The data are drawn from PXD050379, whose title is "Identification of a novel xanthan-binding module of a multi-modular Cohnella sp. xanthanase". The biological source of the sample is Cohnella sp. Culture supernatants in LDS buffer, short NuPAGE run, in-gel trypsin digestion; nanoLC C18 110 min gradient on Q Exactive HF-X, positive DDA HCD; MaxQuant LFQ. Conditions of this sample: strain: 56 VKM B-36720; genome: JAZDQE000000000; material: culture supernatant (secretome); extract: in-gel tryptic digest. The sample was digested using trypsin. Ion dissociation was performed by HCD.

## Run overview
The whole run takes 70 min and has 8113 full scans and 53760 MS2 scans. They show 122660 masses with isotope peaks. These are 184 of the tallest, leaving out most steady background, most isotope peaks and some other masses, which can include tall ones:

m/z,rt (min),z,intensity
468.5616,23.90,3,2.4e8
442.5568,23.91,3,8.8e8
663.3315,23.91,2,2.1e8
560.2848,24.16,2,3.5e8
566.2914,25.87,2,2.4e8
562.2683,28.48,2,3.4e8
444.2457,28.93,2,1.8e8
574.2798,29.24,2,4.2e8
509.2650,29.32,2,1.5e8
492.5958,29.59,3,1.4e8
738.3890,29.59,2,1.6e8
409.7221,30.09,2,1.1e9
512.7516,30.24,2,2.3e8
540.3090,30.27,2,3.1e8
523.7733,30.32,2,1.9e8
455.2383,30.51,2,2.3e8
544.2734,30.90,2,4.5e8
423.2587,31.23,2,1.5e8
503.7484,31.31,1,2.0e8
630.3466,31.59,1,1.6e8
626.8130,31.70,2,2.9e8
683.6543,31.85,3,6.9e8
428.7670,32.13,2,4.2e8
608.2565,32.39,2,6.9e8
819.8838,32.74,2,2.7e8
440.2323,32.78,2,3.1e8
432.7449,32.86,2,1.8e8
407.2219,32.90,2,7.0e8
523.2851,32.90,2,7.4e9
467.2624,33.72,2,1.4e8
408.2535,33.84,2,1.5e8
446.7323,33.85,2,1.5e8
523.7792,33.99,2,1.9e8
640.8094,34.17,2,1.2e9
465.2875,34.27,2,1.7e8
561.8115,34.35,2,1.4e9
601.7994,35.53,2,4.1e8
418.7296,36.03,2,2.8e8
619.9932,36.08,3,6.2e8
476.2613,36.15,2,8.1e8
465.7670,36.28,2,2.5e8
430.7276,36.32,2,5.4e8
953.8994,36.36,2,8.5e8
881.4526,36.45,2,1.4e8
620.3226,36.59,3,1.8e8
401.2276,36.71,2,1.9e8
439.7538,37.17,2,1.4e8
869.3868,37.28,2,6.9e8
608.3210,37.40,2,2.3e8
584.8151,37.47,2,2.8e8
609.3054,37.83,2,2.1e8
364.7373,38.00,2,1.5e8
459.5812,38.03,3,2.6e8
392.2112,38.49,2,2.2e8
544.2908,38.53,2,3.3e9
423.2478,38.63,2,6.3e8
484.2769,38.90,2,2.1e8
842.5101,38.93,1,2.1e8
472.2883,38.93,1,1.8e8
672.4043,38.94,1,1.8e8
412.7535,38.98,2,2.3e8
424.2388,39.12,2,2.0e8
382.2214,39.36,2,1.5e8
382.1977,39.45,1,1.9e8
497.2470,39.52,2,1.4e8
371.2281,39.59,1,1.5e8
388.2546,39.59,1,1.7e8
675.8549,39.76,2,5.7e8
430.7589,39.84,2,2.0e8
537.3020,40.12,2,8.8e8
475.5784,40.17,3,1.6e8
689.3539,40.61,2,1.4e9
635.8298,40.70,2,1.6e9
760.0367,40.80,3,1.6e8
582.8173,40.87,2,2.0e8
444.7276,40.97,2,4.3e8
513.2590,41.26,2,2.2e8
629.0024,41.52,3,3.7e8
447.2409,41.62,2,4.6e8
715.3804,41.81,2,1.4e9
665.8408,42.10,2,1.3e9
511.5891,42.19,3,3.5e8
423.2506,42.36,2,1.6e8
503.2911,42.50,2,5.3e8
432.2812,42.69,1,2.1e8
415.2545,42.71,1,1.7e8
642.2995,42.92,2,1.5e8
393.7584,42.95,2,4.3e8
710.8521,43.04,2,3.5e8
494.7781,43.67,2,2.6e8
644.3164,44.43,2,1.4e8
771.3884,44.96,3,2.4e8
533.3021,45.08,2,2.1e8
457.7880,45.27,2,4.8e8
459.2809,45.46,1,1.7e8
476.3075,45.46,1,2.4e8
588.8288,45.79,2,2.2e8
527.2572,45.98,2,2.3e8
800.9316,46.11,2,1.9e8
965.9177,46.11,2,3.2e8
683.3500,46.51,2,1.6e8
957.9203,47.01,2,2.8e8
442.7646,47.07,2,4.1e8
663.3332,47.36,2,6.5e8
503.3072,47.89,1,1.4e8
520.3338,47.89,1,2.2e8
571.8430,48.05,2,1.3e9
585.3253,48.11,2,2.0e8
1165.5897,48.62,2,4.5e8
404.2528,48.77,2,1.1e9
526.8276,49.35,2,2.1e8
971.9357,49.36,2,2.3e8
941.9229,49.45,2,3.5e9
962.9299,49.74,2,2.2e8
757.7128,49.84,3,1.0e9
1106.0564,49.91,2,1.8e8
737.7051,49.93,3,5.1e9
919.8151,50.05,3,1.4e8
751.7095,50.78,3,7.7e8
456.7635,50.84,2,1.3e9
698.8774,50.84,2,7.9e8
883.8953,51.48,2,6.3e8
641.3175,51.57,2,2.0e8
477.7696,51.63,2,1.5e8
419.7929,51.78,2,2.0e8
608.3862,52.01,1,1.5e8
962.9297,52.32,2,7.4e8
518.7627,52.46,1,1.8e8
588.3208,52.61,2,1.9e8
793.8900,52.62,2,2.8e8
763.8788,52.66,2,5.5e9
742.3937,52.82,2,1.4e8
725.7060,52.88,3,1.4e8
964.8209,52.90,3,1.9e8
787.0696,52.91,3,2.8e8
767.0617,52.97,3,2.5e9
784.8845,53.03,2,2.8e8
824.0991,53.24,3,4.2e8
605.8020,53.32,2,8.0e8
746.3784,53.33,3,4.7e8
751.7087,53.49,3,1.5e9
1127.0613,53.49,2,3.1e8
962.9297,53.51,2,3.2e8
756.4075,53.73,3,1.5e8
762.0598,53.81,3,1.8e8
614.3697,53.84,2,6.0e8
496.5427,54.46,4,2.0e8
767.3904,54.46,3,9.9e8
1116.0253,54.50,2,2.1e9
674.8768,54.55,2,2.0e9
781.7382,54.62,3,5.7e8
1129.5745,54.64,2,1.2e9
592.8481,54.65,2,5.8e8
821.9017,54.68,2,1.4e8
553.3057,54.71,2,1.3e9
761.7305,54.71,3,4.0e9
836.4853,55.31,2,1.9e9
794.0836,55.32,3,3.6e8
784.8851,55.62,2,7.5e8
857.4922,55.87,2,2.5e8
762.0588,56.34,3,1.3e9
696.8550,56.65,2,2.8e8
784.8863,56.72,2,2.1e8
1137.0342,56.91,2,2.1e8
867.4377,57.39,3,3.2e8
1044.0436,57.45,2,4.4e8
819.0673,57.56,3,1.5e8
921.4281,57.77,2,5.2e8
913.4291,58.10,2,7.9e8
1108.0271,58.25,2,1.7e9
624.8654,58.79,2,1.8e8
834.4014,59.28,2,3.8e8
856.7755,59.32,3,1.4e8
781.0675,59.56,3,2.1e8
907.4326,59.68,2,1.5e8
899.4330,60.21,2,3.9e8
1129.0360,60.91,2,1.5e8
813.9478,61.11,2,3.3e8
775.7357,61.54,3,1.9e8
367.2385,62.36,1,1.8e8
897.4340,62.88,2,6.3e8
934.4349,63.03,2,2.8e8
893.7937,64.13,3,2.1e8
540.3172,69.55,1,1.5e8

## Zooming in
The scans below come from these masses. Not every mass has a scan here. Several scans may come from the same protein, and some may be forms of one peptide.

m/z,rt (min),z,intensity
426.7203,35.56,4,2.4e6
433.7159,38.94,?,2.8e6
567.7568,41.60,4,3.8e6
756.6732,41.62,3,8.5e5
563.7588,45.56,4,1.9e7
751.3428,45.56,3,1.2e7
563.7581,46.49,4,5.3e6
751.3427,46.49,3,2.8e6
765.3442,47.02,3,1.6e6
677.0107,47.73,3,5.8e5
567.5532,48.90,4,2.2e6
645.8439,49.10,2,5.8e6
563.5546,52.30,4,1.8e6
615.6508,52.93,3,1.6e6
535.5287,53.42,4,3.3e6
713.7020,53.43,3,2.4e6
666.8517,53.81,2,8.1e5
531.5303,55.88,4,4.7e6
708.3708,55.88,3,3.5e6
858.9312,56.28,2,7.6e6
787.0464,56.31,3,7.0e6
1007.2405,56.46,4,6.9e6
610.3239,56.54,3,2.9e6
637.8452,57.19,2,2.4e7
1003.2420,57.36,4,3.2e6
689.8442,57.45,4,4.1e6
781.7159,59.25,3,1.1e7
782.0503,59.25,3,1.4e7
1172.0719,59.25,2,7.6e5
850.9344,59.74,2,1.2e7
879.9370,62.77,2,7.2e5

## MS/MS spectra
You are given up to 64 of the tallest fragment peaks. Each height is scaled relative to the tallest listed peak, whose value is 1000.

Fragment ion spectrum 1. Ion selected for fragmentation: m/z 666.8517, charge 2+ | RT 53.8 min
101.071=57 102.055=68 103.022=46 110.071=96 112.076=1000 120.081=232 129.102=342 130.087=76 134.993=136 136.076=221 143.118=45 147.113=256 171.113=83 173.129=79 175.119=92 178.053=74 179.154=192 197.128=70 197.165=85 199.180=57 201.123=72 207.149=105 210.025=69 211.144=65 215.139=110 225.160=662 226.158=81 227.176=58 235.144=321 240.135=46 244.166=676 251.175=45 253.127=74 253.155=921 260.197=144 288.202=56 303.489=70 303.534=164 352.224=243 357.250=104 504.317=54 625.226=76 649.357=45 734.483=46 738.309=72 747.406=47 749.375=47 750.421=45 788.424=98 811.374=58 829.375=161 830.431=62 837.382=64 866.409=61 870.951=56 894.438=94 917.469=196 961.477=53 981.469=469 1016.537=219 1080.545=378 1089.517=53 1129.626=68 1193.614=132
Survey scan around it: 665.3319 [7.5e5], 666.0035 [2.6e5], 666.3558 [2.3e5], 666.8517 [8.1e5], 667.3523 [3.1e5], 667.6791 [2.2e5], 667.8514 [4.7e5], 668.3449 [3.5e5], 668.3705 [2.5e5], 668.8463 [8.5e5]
What each peak is: 112.08 a1; 253.16 b2; 244.17 y2; 225.16 a2; 981.47 y8; 1080.55 y9; 129.10 y1-H2O; 235.14 b2-H2O; 147.11 y1; 352.22 b3; 120.08 imm(F); 1016.54 y9-CH4SO; 917.47 y8-CH4SO; 829.38 b7; 1193.61 y10; 357.25 y3; 894.44 y7; 130.09 y1-NH3; 1129.63 y10-CH4SO; 102.06 imm(E); 211.14 int(LP); 811.37 b7-H2O; 504.32 y4; 1089.52 b9; 747.41 y6
Rank 1: (+42.01)-PLVSM(+15.99)NEFLPK
Conf.: very strong

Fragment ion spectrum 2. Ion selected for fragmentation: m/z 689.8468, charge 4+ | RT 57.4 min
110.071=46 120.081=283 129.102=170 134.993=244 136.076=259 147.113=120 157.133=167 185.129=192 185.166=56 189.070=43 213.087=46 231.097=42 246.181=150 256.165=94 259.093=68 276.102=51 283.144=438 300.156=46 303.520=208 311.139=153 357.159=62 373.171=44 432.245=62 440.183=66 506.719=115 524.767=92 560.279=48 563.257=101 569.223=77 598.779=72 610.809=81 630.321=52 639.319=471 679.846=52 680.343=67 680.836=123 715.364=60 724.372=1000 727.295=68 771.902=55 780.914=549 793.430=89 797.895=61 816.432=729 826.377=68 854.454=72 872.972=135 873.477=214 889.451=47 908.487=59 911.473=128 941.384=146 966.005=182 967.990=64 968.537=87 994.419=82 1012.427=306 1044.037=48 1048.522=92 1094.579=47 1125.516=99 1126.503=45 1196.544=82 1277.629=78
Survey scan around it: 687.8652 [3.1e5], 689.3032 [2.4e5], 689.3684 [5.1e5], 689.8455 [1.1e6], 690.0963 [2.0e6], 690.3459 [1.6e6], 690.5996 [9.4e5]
What each peak is: 724.37 y14++; 816.43 y16++; 780.91 y15++; 639.32 y12++; 283.14 a2; 1012.43 b9; 120.08 imm(F); 136.08 imm(Y); 873.48 y17++ isotope; 185.13 int(AL); 966.01 y19++; 129.10 y1-H2O; 157.13 int(AL-CO); 311.14 b2; 246.18 y2; 941.38 b8; 872.97 y17++; 911.47 y8; 147.11 y1; 1125.52 b10; 256.17 int(ALA); 524.77 y9++; 1048.52 y9; 994.42 b9-H2O; 1196.54 b11; 610.81 y11++; 1277.63 y12; 569.22 b4; 854.45 y7; 259.09 int(EE); 727.30 b6; 680.34 y13-NH3++; 440.18 b3; 432.25 y4; 715.36 y14-H2O++; 908.49 y18++; 771.90 y15-H2O++; 679.85 y13-H2O++; 630.32 y12-H2O++; 1044.04 y21++; 560.28 y10++; 1094.58 y22++; 110.07 imm(H); 213.09 int(ET-H2O); 300.16 int(DAL); 373.17 int(TGVD); 189.07 int(GM); 231.10 int(ET)
Rank 1: FYEETGVDALAIAVGTAHGMYKGEVK
Conf.: very strong

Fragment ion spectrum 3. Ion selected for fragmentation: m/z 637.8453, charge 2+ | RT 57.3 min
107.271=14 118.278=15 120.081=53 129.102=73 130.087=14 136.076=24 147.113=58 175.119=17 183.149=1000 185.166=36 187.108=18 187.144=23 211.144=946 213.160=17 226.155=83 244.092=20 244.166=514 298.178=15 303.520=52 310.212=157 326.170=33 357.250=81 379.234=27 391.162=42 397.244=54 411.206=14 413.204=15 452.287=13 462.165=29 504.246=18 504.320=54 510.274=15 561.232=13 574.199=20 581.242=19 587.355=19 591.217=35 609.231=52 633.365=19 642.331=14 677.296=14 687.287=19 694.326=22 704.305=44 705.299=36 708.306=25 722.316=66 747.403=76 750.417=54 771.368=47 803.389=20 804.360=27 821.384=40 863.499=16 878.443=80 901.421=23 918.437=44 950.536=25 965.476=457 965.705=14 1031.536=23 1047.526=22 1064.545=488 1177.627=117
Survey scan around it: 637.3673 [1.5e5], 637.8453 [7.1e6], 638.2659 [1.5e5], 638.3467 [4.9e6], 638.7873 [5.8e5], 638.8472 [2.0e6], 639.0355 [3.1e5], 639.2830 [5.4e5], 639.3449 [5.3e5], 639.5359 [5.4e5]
Relative to scan 1, this peptide measures about 58.01 Da lighter. Recurring here: that scan's y1, y2, y3, y4 and y6. Moved by the same mass: scan 1's b7 to 771.37.
What each peak is: 183.15 a2; 211.14 b2; 244.17 y2; 1064.55 y9; 965.48 y8; 310.21 b3; 1177.63 y10; 226.16 y2-H2O; 357.25 y3; 878.44 y7; 747.40 y6; 129.10 y1-H2O; 147.11 y1; 504.32 y4; 397.24 b4; 120.08 imm(F); 771.37 b7; 918.44 b8; 391.16 int(NEF); 185.17 int(LV-CO); 462.17 int(SMNE); 379.23 b4-H2O; 901.42 b8-NH3; 1047.53 y9-NH3; 244.09 int(NE); 633.37 y5; 504.25 int(NEFL); 187.11 int(VS); 213.16 int(LV); 510.27 b5-H2O; 642.33 b6; 130.09 y1-NH3
Rank 1: PLVSMNEFLPK
Conf.: very strong

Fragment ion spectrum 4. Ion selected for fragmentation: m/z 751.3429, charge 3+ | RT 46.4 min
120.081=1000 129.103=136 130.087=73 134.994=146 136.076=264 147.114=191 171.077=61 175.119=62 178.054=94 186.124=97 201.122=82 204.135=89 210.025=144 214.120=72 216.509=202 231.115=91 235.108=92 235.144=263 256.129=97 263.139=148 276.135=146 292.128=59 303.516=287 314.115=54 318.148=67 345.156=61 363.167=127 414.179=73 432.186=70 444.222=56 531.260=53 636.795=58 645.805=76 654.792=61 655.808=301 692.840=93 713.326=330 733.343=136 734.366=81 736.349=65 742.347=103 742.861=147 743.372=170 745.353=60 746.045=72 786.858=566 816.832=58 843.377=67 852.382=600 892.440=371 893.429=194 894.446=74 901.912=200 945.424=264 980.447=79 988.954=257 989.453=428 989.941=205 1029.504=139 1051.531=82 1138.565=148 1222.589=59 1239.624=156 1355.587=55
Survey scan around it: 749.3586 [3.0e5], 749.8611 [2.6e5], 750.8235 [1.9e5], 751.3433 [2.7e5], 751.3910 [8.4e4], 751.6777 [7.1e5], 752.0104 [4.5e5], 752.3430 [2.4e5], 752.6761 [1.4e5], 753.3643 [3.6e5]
What each peak is: 120.08 imm(F); 852.38 y14++; 786.86 y13++; 989.45 y17++ isotope; 892.44 y7; 713.33 y12++; 655.81 y11++; 136.08 imm(Y); 945.42 y16++; 988.95 y17++; 901.91 y15++; 147.11 y1; 276.14 b3; 1029.50 y8; 129.10 y1-H2O; 363.17 b4; 235.11 int(FS); 231.12 int(VM); 980.45 y17-NH3++; 130.09 y1-NH3; 432.19 b5-H2O; 843.38 y14-H2O++; 318.15 int(SVM); 345.16 b4-H2O; 292.13 int(GFS); 531.26 b6-H2O
Rank 1: AGFSSVMFDGSHHPYEENIK
Conf.: very strong

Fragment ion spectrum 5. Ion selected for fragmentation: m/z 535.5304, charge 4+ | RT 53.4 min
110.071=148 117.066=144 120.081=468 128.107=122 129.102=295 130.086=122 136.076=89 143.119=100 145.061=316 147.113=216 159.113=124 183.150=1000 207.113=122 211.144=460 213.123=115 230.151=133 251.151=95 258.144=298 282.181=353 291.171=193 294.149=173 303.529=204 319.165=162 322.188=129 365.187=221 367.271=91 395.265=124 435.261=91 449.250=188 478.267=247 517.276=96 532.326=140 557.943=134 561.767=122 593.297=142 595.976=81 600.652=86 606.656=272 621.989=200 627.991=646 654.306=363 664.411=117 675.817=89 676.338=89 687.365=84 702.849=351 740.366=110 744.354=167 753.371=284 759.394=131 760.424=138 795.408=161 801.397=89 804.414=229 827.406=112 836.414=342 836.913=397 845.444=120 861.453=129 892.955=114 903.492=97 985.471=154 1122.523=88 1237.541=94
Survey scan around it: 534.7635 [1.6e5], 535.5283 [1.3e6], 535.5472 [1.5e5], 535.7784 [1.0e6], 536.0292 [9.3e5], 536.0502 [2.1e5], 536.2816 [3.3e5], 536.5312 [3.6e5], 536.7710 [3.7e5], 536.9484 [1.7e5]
What each peak is: 627.99 y17+++; 120.08 imm(F); 836.91 y15++ isotope; 282.18 int(PIA); 836.41 y15++; 145.06 b2; 258.14 b3; 129.10 y1-H2O; 478.27 y4; 804.41 y15-CH4SO++; 365.19 y3; 147.11 y1; 294.15 y2; 744.35 y13++; 985.47 y9; 110.07 imm(H); 117.07 a2; 593.30 y5; 532.33 int(PIALH); 557.94 y15+++; 230.15 a3; 322.19 int(ALH); 395.27 int(LPIA); 561.77 y10++; 130.09 y1-NH3; 892.96 y16++; 827.41 y15-H2O++; 740.37 y6; 1237.54 y11; 675.82 y12++; 1122.52 y10
Rank 1: SGLPIALHLDHGSTFDIAM(+15.99)K
Conf.: very strong

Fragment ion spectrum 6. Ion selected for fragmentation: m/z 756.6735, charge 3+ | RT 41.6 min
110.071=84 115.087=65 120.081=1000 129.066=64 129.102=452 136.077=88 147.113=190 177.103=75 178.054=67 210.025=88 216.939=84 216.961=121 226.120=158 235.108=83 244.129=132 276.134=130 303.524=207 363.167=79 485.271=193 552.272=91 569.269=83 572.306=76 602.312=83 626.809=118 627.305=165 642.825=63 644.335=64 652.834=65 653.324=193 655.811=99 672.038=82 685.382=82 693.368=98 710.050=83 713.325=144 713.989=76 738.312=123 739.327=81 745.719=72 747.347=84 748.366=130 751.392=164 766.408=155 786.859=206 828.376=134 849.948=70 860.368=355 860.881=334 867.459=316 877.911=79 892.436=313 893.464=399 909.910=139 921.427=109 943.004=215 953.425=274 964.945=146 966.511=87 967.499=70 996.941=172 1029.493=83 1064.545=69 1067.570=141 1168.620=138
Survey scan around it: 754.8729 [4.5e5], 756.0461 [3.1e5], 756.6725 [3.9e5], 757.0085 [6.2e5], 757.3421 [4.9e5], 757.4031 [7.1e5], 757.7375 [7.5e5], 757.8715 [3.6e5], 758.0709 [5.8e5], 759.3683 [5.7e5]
Compared with scan 4, this peptide measures about 15.99 Da heavier. Recurring here: scan 4's b3, b4, y1, y7, y8, y11++, y12++ and y13++. Shifted by that mass, divided by the ion's charge: scan 4's y14++ to 860.37, y15++ to 909.91, y16++ to 953.43, y17++ to 996.94.
What each peak is: 120.08 imm(F); 129.10 y1-H2O; 860.37 y14++; 892.44 y7; 953.43 y16++; 786.86 y13++; 485.27 y4-H2O; 147.11 y1; 996.94 y17++; 627.31 y10++; 964.95 y17-CH4SO++; 713.33 y12++; 909.91 y15++; 828.38 y14-CH4SO++; 276.13 b3; 921.43 y16-CH4SO++; 655.81 y11++; 136.08 imm(Y); 110.07 imm(H); 1029.49 y8; 877.91 y15-CH4SO++; 363.17 b4; 713.99 y18+++; 129.07 b2
Rank 1: AGFSSVM(+15.99)FDGSHHPYEENIK
Conf.: very strong

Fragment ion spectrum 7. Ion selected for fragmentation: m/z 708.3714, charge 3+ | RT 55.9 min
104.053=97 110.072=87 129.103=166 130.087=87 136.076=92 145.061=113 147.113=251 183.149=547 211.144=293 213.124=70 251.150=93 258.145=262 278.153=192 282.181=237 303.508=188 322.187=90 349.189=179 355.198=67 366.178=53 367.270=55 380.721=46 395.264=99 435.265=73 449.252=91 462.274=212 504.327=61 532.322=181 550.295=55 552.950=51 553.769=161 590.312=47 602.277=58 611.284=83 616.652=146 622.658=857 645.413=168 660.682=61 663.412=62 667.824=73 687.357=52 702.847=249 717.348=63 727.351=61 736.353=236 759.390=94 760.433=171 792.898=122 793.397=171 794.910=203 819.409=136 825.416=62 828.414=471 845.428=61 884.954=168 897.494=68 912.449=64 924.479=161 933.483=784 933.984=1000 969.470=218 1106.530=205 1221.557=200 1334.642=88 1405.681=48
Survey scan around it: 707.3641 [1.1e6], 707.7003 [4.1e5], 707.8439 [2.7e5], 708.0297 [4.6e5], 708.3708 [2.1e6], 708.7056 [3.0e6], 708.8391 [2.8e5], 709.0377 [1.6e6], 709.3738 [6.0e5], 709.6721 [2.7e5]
Against scan 5, this peptide measures about 16.00 Da lighter. Recurring here: scan 5's b2, b3 and y1. Shifted by that mass: that scan's y2 to 278.15, y3 to 349.19, y4 to 462.27, y9 to 969.47, y10 to 1106.53.
What each peak is: 933.98 y17++ isotope; 622.66 y17+++; 933.48 y17++; 183.15 int(LP-CO); 828.41 y15++; 211.14 int(LP); 258.15 b3; 147.11 y1; 282.18 int(PIA); 736.35 y13++; 969.47 y9; 462.27 y4; 1106.53 y10; 1221.56 y11; 278.15 y2; 532.32 int(PIALH); 349.19 y3; 793.40 y14++ isotope; 645.41 int(PIALHL); 884.95 y16++; 129.10 y1-H2O; 553.77 y10++; 924.48 y17-H2O++; 819.41 y15-H2O++; 792.90 y14++; 145.06 b2; 395.26 int(LPIA); 104.05 imm(M); 251.15 int(LH); 322.19 int(ALH); 1334.64 y12; 130.09 y1-NH3; 110.07 imm(H); 611.28 y11++; 667.82 y12++; 355.20 b4; 912.45 y8; 825.42 y7; 727.35 y13-H2O++; 602.28 y11-H2O++; 366.18 int(HLD)
Rank 1: SGLPIALHLDHGSTFDIAMK
Conf.: very strong

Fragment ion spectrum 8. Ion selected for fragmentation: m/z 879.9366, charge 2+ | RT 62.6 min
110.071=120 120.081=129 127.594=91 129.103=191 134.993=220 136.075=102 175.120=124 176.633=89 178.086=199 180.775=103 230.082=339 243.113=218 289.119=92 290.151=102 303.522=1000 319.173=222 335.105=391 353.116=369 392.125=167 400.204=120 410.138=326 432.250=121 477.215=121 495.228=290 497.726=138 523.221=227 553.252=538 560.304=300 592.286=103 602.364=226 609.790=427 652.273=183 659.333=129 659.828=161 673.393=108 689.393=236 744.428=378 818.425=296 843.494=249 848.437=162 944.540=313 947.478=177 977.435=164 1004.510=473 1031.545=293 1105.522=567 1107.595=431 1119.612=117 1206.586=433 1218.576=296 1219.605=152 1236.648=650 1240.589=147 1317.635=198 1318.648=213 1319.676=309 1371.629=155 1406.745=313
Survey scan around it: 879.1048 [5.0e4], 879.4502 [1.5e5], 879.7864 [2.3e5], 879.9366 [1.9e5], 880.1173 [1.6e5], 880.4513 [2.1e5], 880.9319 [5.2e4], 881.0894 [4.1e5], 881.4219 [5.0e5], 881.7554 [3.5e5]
What each peak is: 1236.65 y12; 1107.60 y11; 335.11 b2-H2O; 744.43 y8; 353.12 b2; 410.14 b3; 944.54 y10; 1406.75 y14; 560.30 y6; 495.23 a4; 843.49 y9; 523.22 b4; 178.09 a1; 129.10 y1-H2O; 392.13 b3-H2O; 673.39 y7; 136.08 imm(Y); 289.12 b2-CH4SO
Rank 1: (+42.01)-YM(+15.99)GIEYTVAIAEAAAK
Conf.: strong

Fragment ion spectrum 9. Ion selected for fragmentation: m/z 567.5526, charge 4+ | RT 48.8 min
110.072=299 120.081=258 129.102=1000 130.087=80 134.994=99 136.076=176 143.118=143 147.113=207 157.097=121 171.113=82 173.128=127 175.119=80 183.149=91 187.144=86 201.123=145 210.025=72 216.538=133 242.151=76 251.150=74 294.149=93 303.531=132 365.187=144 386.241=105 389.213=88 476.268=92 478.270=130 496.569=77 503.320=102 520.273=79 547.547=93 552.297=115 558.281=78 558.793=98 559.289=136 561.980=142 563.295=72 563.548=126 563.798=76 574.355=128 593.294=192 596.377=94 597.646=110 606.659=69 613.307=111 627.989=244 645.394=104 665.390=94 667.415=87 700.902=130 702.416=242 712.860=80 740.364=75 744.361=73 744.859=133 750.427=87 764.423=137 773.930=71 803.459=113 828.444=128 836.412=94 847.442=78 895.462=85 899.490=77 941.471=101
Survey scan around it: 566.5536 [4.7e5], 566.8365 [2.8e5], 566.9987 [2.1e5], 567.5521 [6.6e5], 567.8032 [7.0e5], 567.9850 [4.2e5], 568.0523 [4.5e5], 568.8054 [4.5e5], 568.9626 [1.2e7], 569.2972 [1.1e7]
Against scan 5, this peptide measures about 128.09 Da heavier. The peaks in common include that scan's y2, y3, y4, y5, y6, y13++, y15++ and y17+++. Moved by the same mass: that scan's b3 to 386.24 (b4 here).
What each peak is: 129.10 y1-H2O; 110.07 imm(H); 120.08 imm(F); 627.99 y17+++; 147.11 y1; 593.29 y5; 365.19 y3; 764.42 b15++; 478.27 y4; 563.55 precursor-NH3++++ isotope; 386.24 b4; 941.47 y17++; 836.41 y15++; 596.38 b6; 294.15 y2; 476.27 b14+++; 667.42 b7; 895.46 b17++; 130.09 y1-NH3; 496.57 y13+++; 242.15 b5++; 563.80 precursor-NH3++++ 2nd isotope; 740.36 y6; 744.36 y13++; 563.30 precursor-NH3++++
Rank 1: KSGLPIALHLDHGSTFDIAM(+15.99)K
Conf.: very strong

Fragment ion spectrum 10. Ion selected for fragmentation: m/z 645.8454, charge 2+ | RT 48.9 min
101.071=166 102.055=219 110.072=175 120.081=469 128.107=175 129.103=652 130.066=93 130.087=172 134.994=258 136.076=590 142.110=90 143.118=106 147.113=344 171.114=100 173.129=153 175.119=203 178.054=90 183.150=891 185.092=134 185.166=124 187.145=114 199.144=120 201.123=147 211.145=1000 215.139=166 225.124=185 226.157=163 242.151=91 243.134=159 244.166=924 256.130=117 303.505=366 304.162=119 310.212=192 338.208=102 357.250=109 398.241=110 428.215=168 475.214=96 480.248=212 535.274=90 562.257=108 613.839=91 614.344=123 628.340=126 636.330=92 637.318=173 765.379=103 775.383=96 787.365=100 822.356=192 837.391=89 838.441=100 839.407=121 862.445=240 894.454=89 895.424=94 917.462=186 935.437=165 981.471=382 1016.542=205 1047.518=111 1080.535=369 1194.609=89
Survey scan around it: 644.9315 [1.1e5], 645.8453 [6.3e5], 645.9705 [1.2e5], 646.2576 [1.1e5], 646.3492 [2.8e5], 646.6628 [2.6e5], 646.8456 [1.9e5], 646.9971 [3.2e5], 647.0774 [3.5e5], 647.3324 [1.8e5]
Compared with scan 3, the neutral mass is about 16.00 Da heavier. The peaks in common include scan 3's b2, b3, y1, y2 and y3. Moved by the same mass: scan 3's b7 to 787.37, y8 to 981.47, y9 to 1080.54.
What each peak is: 211.15 b2; 244.17 y2; 183.15 a2; 129.10 y1-H2O; 120.08 imm(F); 981.47 y8; 1080.54 y9; 147.11 y1; 102.06 imm(E); 1016.54 y9-CH4SO; 310.21 b3; 130.09 y1-NH3; 226.16 y2-H2O; 614.34 precursor-CH4SO++ isotope; 1047.52 b9; 357.25 y3; 787.37 b7; 613.84 precursor-CH4SO++
Rank 1: PLVSM(+15.99)NEFLPK
Conf.: very strong

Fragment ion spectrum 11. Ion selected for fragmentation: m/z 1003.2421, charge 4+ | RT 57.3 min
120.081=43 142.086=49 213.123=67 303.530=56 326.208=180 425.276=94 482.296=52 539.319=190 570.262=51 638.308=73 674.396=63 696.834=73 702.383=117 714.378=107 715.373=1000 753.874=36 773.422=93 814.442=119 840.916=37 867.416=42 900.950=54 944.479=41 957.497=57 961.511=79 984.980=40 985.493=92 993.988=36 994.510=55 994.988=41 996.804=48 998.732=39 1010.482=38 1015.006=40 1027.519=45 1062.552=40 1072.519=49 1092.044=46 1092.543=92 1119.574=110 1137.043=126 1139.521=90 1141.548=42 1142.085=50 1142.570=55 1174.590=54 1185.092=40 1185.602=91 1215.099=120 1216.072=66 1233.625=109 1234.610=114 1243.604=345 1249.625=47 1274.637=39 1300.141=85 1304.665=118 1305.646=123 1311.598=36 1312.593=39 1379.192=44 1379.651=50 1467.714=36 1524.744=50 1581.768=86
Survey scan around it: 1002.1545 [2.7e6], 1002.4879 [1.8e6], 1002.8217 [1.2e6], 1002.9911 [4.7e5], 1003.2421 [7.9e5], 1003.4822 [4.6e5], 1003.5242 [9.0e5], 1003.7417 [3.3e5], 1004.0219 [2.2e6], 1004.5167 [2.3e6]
What each peak is: 1243.60 y24++; 1137.04 y21++; 1215.10 y23++; 1234.61 b13-H2O; 714.38 y6; 1139.52 b12; 1300.14 y25++; 638.31 b7; 696.83 b15-H2O++; 957.50 y18++; 900.95 y17++; 570.26 b12++; 1072.52 y20++; 1379.19 y27++; 1015.01 y19++; 998.73 precursor-NH3++++; 1010.48 b11
Rank 1: AAHAMGVSVEGELGTIGGVEDDLSVDEADASLAKPEEAIR with an M+1 precursor
Conf.: strong

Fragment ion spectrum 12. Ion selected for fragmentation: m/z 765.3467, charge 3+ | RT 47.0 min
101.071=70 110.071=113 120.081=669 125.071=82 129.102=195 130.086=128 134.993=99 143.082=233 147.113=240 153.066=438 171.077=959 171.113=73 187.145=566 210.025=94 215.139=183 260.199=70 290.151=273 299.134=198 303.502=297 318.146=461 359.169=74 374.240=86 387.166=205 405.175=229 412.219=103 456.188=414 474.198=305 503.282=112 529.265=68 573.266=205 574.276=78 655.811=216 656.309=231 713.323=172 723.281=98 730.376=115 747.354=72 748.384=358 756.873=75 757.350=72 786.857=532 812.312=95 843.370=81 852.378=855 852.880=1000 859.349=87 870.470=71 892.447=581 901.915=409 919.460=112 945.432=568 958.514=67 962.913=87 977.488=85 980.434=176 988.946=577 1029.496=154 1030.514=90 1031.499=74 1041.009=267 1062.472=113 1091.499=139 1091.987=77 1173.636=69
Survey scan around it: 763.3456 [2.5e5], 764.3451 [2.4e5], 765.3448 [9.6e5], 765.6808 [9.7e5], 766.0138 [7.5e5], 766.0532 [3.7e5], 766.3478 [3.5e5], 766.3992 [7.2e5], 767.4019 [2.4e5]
Relative to scan 4, this peptide measures about 42.01 Da heavier. The peaks in common include that scan's y8, y11++, y12++, y13++, y14++, y15++, y16++ and y17++. Shifted by that mass: scan 4's b3 to 318.15, b4 to 405.18.
What each peak is: 852.88 y14++ isotope; 171.08 b2; 852.38 y14++; 120.08 imm(F); 892.45 y7; 988.95 y17++; 945.43 y16++; 786.86 y13++; 318.15 b3; 153.07 b2-H2O; 901.92 y15++; 474.20 b5-H2O; 290.15 a3; 147.11 y1; 143.08 a2; 656.31 y11++ isotope; 405.18 b4; 655.81 y11++; 573.27 b6-H2O; 387.17 b4-H2O; 129.10 y1-H2O; 980.43 y17-NH3++; 713.32 y12++; 1029.50 y8; 130.09 y1-NH3; 110.07 imm(H); 1062.47 y18++; 503.28 y4; 374.24 y3; 843.37 y14-H2O++; 260.20 y2
Rank 1: (+42.01)-AGFSSVMFDGSHHPYEENIK
Conf.: strong

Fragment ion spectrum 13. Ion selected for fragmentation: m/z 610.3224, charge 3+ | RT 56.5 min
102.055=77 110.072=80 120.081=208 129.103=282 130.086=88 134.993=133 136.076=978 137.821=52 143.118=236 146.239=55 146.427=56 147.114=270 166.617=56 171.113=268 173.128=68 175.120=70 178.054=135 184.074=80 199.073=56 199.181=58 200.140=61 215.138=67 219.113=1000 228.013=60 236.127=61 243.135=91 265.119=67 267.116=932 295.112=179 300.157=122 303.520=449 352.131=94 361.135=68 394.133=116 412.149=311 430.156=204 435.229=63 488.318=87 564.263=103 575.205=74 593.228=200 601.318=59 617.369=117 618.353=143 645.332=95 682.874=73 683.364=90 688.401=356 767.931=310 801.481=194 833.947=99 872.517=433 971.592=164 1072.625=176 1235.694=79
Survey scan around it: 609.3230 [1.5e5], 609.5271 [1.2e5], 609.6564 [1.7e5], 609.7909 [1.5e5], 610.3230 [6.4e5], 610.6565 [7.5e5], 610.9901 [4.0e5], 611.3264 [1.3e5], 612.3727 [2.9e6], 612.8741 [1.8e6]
What each peak is: 136.08 imm(Y); 267.12 a2; 872.52 y9; 688.40 y7; 767.93 y15++; 129.10 y1-H2O; 147.11 y1; 171.11 int(GI); 143.12 int(GI-CO); 801.48 y8; 295.11 b2; 1072.63 y11; 971.59 y10; 618.35 y12++; 300.16 int(GIE); 617.37 y6; 352.13 b3; 243.14 int(IE); 130.09 y1-NH3; 488.32 y5; 1235.69 y12; 102.06 imm(E); 682.87 y13++; 265.12 int(YT); 215.14 int(IE-CO); 200.14 int(AK)
Rank 1: YMGIEYTVAIAEAAAKK
Conf.: very strong

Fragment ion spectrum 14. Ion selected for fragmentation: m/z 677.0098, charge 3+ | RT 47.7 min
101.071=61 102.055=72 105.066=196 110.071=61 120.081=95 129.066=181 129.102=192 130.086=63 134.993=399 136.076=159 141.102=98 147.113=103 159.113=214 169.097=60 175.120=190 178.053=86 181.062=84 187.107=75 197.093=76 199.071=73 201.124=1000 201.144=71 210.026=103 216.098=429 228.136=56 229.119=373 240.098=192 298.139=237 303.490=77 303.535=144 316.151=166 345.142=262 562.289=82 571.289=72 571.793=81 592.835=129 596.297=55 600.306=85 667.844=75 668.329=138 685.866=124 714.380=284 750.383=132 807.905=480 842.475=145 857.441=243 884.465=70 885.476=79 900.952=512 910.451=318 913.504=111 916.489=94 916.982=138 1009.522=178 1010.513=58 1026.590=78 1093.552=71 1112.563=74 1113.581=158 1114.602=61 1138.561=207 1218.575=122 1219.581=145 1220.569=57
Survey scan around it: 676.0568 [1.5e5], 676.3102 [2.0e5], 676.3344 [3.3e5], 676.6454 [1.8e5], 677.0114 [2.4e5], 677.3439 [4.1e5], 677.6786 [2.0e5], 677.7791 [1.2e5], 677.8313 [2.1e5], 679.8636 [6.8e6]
What each peak is: 201.12 a2; 900.95 y17++; 807.91 y15++; 229.12 b2; 714.38 y6; 345.14 int(ADAS); 857.44 y16++; 298.14 b3-H2O; 159.11 int(SV-CO); 175.12 y1; 316.15 b3; 842.48 y7; 750.38 y14++; 592.84 y11++; 685.87 y13++; 913.50 y8; 600.31 y5-NH3; 1026.59 y9; 187.11 int(SV); 102.06 imm(E); 169.10 int(SV-H2O)
Rank 1: DLSVDEADASLAKPEEAIR
Conf.: very strong

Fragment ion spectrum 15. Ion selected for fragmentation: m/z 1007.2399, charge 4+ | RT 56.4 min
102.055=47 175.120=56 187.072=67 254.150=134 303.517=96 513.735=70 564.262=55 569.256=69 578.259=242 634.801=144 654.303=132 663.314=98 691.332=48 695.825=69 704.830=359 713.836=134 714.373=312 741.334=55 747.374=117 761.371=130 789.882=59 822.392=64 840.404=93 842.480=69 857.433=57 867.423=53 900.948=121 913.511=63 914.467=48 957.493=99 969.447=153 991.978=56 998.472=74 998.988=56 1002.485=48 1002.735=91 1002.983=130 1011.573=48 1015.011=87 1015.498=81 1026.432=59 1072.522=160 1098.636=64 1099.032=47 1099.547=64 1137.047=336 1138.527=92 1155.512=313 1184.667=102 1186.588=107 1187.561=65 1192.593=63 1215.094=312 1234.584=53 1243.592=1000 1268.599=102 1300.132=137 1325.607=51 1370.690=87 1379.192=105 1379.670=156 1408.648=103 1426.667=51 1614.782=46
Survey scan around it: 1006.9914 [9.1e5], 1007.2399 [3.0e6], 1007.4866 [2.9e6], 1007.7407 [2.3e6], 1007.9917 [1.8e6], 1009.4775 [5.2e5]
What each peak is: 1243.59 y24++; 704.83 b15-H2O++; 1137.05 y21++; 1155.51 b12; 714.37 y6; 1215.09 y23++; 578.26 b12++; 1072.52 y20++; 969.45 b10; 634.80 b13++; 1300.13 y25++; 713.84 b15++; 654.30 b7; 761.37 b16-H2O++; 1002.98 precursor-NH3++++ isotope; 900.95 y17++; 1186.59 y22++; 1379.19 y27++; 1408.65 b15-H2O; 1268.60 b13; 1184.67 y11; 957.49 y18++; 663.31 b14++; 840.40 b9; 1002.74 precursor-NH3++++; 1015.01 y19++; 513.74 b11++; 569.26 b12-H2O++; 842.48 y7; 187.07 int(EG); 822.39 b9-H2O; 913.51 y8; 789.88 b17-H2O++; 857.43 y16++; 175.12 y1; 741.33 b8; 1234.58 y24-H2O++; 1325.61 b14; 1426.67 b15; 1002.49 precursor-H2O++++; 102.06 imm(E); 1614.78 y15
Rank 1: AAHAM(+15.99)GVSVEGELGTIGGVEDDLSVDEADASLAKPEEAIR with an M+1 precursor
Conf.: strong

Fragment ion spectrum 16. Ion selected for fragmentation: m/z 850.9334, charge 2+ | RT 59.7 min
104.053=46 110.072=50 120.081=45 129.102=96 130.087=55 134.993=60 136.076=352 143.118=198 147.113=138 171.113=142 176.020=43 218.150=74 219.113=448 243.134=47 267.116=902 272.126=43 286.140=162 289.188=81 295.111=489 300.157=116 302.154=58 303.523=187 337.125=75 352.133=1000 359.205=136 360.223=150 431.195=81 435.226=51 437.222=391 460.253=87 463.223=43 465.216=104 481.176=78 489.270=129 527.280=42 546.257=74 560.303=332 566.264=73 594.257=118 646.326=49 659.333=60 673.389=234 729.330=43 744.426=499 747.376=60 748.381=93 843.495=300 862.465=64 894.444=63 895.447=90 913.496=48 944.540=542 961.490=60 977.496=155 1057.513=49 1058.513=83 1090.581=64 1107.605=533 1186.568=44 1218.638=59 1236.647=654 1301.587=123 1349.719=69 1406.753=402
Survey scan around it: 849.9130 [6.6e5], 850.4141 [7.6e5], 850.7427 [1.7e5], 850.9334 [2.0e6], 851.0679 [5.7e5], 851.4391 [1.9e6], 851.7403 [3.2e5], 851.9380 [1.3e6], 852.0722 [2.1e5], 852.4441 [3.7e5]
Relative to scan 13, the neutral mass is about 128.09 Da lighter. Shared peaks include scan 13's b2, b3 and y1. Shifted by that mass: scan 13's y5 to 360.22 (y4 here), y6 to 489.27 (y5 here), y7 to 560.30 (y6 here), y8 to 673.39 (y7 here), y9 to 744.43 (y8 here).
What each peak is: 352.13 b3; 267.12 a2; 1236.65 y12; 944.54 y10; 1107.61 y11; 744.43 y8; 295.11 b2; 1406.75 y14; 437.22 a4; 136.08 imm(Y); 560.30 y6; 843.50 y9; 673.39 y7; 143.12 int(GI-CO); 360.22 y4; 171.11 int(GI); 147.11 y1; 489.27 y5; 594.26 b5; 300.16 int(GIE); 465.22 b4; 129.10 y1-H2O; 289.19 y3; 431.20 int(MGIE); 218.15 y2; 566.26 a5; 1349.72 y13; 1090.58 y11-NH3; 1218.64 y12-H2O; 302.15 int(MGI); 130.09 y1-NH3; 435.23 int(YTVA); 243.13 int(IE); 104.05 imm(M); 272.13 int(AEA)
Rank 1: YMGIEYTVAIAEAAAK
Conf.: very strong

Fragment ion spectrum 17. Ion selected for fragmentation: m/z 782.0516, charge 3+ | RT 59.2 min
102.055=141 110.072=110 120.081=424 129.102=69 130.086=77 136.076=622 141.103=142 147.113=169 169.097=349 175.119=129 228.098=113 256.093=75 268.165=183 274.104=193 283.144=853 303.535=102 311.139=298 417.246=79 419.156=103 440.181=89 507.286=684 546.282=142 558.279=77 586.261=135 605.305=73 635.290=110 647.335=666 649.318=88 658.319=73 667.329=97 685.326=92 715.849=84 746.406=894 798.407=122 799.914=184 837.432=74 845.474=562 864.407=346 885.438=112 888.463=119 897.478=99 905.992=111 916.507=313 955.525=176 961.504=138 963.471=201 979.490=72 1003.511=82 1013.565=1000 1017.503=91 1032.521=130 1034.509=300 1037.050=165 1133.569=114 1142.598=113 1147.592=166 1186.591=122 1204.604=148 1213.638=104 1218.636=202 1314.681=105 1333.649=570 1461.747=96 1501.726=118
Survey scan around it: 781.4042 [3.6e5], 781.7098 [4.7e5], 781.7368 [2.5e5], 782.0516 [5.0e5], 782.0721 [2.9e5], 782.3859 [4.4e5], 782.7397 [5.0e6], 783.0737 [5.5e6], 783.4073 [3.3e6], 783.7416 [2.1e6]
What each peak is: 283.14 a2; 136.08 imm(Y); 120.08 imm(F); 864.41 y8; 1034.51 y10; 311.14 b2; 1218.64 y12; 963.47 y9; 799.91 y16-H2O++; 147.11 y1; 1147.59 y11; 102.06 imm(E); 110.07 imm(H); 635.29 y5; 1314.68 y13-NH3; 1461.75 b14-H2O; 440.18 b3; 130.09 y1-NH3; 837.43 y17++; 129.10 y1-H2O
Rank 1: FYEETGVDALAIAVGTAHGMYK with an M+1 precursor
Conf.: very strong

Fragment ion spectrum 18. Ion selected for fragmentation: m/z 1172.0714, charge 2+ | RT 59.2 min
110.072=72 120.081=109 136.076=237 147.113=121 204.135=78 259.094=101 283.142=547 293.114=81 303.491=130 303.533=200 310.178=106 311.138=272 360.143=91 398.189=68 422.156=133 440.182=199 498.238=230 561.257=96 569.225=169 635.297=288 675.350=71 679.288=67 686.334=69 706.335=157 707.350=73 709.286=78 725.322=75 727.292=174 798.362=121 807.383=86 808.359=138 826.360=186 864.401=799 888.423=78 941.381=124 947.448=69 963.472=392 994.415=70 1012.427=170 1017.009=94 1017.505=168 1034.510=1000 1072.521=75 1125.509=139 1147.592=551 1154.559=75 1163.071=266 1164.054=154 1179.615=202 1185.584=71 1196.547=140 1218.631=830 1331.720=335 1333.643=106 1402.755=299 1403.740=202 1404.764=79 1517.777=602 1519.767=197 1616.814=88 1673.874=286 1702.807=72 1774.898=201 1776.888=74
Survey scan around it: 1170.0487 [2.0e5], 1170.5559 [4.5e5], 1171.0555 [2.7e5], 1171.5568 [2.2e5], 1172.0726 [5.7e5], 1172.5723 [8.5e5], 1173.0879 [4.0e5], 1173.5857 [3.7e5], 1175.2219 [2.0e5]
Relative to scan 2, this peptide measures about 413.23 Da lighter. Recurring here: scan 2's b3, b4, b6, b8, b9, b10, b11 and y1. Shifted by that mass: that scan's y8 to 498.24 (y4 here), y9 to 635.30 (y5 here), y12 to 864.40 (y8 here).
What each peak is: 1034.51 y10; 1218.63 y12; 864.40 y8; 1517.78 y15; 1147.59 y11; 283.14 a2; 963.47 y9; 1331.72 y13; 1402.76 y14; 635.30 y5; 1673.87 y17; 311.14 b2; 1163.07 precursor-H2O++; 136.08 imm(Y); 498.24 y4; 1774.90 y18; 440.18 b3; 826.36 b7; 727.29 b6; 1012.43 b9; 569.23 b4; 1017.51 y20++ isotope; 706.34 y6; 1196.55 b11; 1125.51 b10; 808.36 b7-H2O; 422.16 int(YEE); 941.38 b8; 147.11 y1; 798.36 a7; 120.08 imm(F); 310.18 y2; 259.09 int(EE); 1017.01 y20++; 360.14 int(EET); 807.38 y7; 293.11 int(YE); 709.29 b6-H2O; 110.07 imm(H); 994.42 b9-H2O
Rank 1: FYEETGVDALAIAVGTAHGMYK
Conf.: very strong

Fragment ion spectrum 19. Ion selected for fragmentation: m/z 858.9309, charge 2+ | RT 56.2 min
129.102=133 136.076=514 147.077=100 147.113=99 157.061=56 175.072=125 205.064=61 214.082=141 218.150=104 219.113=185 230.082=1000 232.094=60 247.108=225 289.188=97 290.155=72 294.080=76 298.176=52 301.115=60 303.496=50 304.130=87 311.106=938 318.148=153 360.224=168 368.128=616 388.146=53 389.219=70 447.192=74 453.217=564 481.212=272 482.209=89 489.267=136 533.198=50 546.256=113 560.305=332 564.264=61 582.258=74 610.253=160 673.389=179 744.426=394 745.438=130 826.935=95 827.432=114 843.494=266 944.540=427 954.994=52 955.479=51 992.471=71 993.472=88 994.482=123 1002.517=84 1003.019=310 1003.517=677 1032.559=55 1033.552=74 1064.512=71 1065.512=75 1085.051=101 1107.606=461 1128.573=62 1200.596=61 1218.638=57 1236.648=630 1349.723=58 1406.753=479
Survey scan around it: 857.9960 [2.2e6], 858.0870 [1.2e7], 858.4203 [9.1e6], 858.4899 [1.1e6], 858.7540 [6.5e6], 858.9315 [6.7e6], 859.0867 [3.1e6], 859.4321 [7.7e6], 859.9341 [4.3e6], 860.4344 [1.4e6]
Relative to scan 16, this peptide measures about 15.99 Da heavier. The peaks in common include that scan's y7, y8, y9, y10, y11, y12, y13 and y14. Moved by the same mass: that scan's b2 to 311.11, b3 to 368.13, b4 to 481.21, b5 to 610.25.
What each peak is: 311.11 b2; 1236.65 y12; 368.13 b3; 453.22 a4; 136.08 imm(Y); 1406.75 y14; 1107.61 y11; 944.54 y10; 744.43 y8; 560.31 y6; 481.21 b4; 843.49 y9; 247.11 b2-CH4SO; 673.39 y7; 360.22 y4; 610.25 b5; 318.15 int(M(+15.99)GI); 489.27 y5; 129.10 y1-H2O; 827.43 precursor-CH4SO++ isotope; 546.26 b5-CH4SO; 218.15 y2; 147.11 y1; 289.19 y3; 826.94 precursor-CH4SO++; 304.13 b3-CH4SO; 582.26 a5; 447.19 int(M(+15.99)GIE); 205.06 int(M(+15.99)G); 1349.72 y13; 1218.64 y12-H2O
Rank 1: YM(+15.99)GIEYTVAIAEAAAK
Conf.: very strong

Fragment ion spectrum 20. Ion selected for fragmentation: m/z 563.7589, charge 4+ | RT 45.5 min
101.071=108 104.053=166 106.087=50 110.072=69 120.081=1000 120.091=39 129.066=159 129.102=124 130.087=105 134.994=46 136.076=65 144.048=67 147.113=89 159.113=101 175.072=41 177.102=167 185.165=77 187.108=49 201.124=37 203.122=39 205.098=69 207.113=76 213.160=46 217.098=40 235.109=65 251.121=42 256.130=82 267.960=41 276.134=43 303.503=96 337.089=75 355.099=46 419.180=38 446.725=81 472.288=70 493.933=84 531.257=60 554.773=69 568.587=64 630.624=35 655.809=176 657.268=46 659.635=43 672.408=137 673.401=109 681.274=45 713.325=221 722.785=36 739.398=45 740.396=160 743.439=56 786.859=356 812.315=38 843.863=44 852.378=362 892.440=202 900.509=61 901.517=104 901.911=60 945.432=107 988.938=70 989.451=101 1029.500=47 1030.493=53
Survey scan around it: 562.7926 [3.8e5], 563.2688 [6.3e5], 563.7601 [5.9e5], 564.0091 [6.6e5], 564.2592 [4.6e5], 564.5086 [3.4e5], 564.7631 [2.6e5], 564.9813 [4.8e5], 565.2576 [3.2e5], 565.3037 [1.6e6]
Same neutral mass as scan 4, in a different charge state. Shared peaks include that scan's y8, y11++, y12++, y13++, y14++, y15++, y16++ and y17++.
What each peak is: 120.08 imm(F); 852.38 y14++; 786.86 y13++; 713.33 y12++; 892.44 y7; 655.81 y11++; 177.10 int(GF-CO); 104.05 imm(M); 129.07 b2; 129.10 y1-H2O; 101.07 a2; 945.43 y16++; 130.09 y1-NH3; 159.11 int(SV-CO); 147.11 y1; 446.73 y7++; 207.11 int(FS-CO); 988.94 y17++; 205.10 int(GF); 110.07 imm(H); 136.08 imm(Y); 235.11 int(FS); 568.59 y14+++; 531.26 b6-H2O; 901.91 y15++; 187.11 int(SV); 1029.50 y8; 843.86 y14-NH3++; 276.13 b3; 659.64 y17+++; 175.07 int(SS); 217.10 int(FS-H2O); 419.18 int(GSHH); 630.62 y16+++
Rank 1: AGFSSVMFDGSHHPYEENIK
Conf.: very strong

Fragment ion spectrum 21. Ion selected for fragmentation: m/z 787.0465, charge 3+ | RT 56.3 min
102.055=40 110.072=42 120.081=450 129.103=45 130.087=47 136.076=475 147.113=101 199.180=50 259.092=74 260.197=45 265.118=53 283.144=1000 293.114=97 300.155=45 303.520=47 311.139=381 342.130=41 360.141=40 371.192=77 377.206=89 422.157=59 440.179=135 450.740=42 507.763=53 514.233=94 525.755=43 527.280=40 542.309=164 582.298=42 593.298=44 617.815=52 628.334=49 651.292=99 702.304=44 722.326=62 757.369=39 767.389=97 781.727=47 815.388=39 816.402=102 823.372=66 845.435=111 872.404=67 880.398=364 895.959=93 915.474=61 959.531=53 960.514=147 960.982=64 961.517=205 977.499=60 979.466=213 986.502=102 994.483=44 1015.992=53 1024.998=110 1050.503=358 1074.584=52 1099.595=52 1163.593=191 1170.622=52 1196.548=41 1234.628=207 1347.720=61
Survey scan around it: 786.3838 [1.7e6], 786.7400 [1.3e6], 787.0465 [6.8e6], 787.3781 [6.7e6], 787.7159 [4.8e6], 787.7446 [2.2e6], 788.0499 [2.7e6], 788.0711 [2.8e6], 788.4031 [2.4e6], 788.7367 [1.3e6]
Against scan 18, the neutral mass is about 15.99 Da heavier. Recurring here: that scan's b2, b3, b11 and y1. Shifted by that mass: scan 18's y4 to 514.23, y5 to 651.29, y6 to 722.33, y7 to 823.37, y8 to 880.40.
What each peak is: 283.14 a2; 136.08 imm(Y); 120.08 imm(F); 311.14 b2; 880.40 y8; 1050.50 y10; 979.47 y9; 1234.63 y12; 1163.59 y11; 440.18 b3; 845.44 y17++; 1025.00 y20++; 816.40 y8-CH4SO; 986.50 y10-CH4SO; 147.11 y1; 651.29 y5; 767.39 y15++; 293.11 int(YE); 514.23 y4; 895.96 y18++; 371.19 int(DALA); 259.09 int(EE); 823.37 y7; 722.33 y6; 1347.72 y13; 915.47 y9-CH4SO; 422.16 int(YEE); 1015.99 y20-H2O++; 265.12 int(YE-CO); 617.82 y12++; 1170.62 y12-CH4SO; 1099.60 y11-CH4SO; 130.09 y1-NH3; 129.10 y1-H2O; 300.16 int(DAL); 525.76 y10++; 110.07 imm(H); 582.30 y11++; 342.13 int(EET-H2O); 1196.55 b11; 360.14 int(EET); 102.06 imm(E)
Rank 1: FYEETGVDALAIAVGTAHGM(+15.99)YK
Conf.: very strong

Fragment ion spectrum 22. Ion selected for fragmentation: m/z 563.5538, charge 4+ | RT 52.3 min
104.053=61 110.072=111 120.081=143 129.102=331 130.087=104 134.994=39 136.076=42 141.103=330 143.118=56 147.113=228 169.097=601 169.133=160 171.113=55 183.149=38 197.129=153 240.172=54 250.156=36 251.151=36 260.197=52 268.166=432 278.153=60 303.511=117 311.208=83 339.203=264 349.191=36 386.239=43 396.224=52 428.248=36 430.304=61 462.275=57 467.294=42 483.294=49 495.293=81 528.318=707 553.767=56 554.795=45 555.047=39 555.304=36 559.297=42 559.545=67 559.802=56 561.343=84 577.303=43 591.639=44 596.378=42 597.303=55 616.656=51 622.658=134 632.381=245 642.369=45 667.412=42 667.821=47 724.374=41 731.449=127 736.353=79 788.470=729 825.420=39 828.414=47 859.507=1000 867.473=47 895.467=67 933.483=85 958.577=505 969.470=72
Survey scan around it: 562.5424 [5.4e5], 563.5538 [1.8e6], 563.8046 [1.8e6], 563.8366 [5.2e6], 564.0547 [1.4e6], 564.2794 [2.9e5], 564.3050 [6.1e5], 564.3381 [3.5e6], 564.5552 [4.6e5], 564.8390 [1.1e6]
Compared with scan 9, this peptide measures about 16.00 Da lighter. The peaks in common include that scan's b4, b6, b7, b17++ and y1. Moved by the same mass: scan 9's y2 to 278.15, y3 to 349.19, y4 to 462.28, y5 to 577.30, y6 to 724.37.
What each peak is: 129.10 y1-H2O; 147.11 y1; 120.08 imm(F); 622.66 y17+++; 110.07 imm(H); 130.09 y1-NH3; 933.48 y17++; 736.35 y13++; 969.47 y9; 559.55 precursor-NH3++++ isotope; 895.47 b17++; 104.05 imm(M); 278.15 y2; 462.28 y4; 553.77 y10++; 483.29 b5; 828.41 y15++; 667.82 y12++; 386.24 b4; 577.30 y5; 559.30 precursor-NH3++++; 667.41 b7; 596.38 b6; 724.37 y6; 825.42 y7; 349.19 y3; 428.25 b12+++
Rank 1: KSGLPIALHLDHGSTFDIAMK
Conf.: very strong
Likely also present: APVAGVAMGLIK, charge 2, m/z 563.84; its peaks: 169.10 b2; 260.20 y2; 268.17 b3; 339.20 b4; 396.22 b5; 430.30 y4; 495.29 b6; 561.34 y5; 632.38 y6; 731.45 y7; 788.47 y8; 859.51 y9; 867.47 b10; 958.58 y10

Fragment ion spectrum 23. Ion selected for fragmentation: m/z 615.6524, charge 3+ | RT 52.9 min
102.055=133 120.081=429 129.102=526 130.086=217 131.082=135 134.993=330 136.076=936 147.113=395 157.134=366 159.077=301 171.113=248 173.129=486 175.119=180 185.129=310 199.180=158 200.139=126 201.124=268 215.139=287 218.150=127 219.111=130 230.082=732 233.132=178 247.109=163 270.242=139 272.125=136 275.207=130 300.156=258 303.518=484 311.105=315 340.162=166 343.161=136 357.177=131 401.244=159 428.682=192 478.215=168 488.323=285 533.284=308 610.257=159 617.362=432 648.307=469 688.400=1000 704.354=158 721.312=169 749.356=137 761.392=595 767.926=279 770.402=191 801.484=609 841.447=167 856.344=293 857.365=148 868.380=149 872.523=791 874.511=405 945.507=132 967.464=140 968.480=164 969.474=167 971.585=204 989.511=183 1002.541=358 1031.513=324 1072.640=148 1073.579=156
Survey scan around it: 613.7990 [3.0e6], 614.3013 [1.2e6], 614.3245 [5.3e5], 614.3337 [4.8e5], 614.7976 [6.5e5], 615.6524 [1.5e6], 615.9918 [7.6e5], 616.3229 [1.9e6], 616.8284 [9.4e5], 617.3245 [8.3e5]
Against scan 13, the neutral mass is about 15.99 Da heavier. Shared peaks include that scan's y5, y6, y7, y8, y9, y10, y11 and y15++. Shifted by that mass: that scan's b2 to 311.11.
What each peak is: 688.40 y7; 136.08 imm(Y); 872.52 y9; 801.48 y8; 129.10 y1-H2O; 617.36 y6; 147.11 y1; 311.11 b2; 856.34 b7-H2O; 488.32 y5; 767.93 y15++; 300.16 int(GIE); 130.09 y1-NH3; 971.59 y10; 841.45 y16++; 247.11 b2-CH4SO; 610.26 b5; 401.24 y8++; 1072.64 y11; 343.16 int(AEAA); 272.13 int(AEA); 102.06 imm(E); 275.21 y2
Rank 1: YM(+15.99)GIEYTVAIAEAAAKK
Conf.: very strong

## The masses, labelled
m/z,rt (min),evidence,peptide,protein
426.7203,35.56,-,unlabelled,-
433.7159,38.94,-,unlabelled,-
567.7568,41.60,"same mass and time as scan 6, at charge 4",AGFSSVM(+15.99)FDGSHHPYEENIK,fba
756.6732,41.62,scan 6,AGFSSVM(+15.99)FDGSHHPYEENIK,fba
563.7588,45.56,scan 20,AGFSSVMFDGSHHPYEENIK,fba
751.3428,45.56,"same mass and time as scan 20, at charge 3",AGFSSVMFDGSHHPYEENIK,fba
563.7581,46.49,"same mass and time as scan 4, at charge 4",AGFSSVMFDGSHHPYEENIK,fba
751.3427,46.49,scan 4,AGFSSVMFDGSHHPYEENIK,fba
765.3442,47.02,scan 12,(+42.01)-AGFSSVMFDGSHHPYEENIK,fba
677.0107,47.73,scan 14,DLSVDEADASLAKPEEAIR,fba
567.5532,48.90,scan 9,KSGLPIALHLDHGSTFDIAM(+15.99)K,fba
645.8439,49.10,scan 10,PLVSM(+15.99)NEFLPK,fba
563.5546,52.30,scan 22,KSGLPIALHLDHGSTFDIAMK,fba
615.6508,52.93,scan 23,YM(+15.99)GIEYTVAIAEAAAKK,fba
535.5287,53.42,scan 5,SGLPIALHLDHGSTFDIAM(+15.99)K,fba
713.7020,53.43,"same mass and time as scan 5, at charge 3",SGLPIALHLDHGSTFDIAM(+15.99)K,fba
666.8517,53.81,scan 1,(+42.01)-PLVSM(+15.99)NEFLPK,fba
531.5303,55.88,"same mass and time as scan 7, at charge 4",SGLPIALHLDHGSTFDIAMK,fba
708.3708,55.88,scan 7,SGLPIALHLDHGSTFDIAMK,fba
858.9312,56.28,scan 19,YM(+15.99)GIEYTVAIAEAAAK,fba
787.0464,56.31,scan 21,FYEETGVDALAIAVGTAHGM(+15.99)YK,fba
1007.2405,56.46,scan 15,AAHAM(+15.99)GVSVEGELGTIGGVEDDLSVDEADASLAKPEEAIR with an M+1 precursor,fba
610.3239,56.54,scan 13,YMGIEYTVAIAEAAAKK,fba
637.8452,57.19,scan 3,PLVSMNEFLPK,fba
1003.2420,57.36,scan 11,AAHAMGVSVEGELGTIGGVEDDLSVDEADASLAKPEEAIR with an M+1 precursor,fba
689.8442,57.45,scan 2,FYEETGVDALAIAVGTAHGMYKGEVK,fba
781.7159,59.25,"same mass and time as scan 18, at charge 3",FYEETGVDALAIAVGTAHGMYK,fba
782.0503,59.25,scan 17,FYEETGVDALAIAVGTAHGMYK with an M+1 precursor,fba
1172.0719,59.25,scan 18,FYEETGVDALAIAVGTAHGMYK,fba
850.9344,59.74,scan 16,YMGIEYTVAIAEAAAK,fba
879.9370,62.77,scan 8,(+42.01)-YM(+15.99)GIEYTVAIAEAAAK,fba

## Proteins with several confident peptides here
- Scans 1, 2, 3, 4, 5, 6, 7, 8, 9, 10, 11, 12, 13, 14, 15, 16, 17, 18, 19, 20, 21, 22 and 23: 10 peptides of Class II fructose-1,6-bisphosphate aldolase (fba, A0ABT6TRJ3, Cohnella hashimotonis). These scans cover residues 2-12, 56-92, 96-115 and 123-188 of its 284 residues.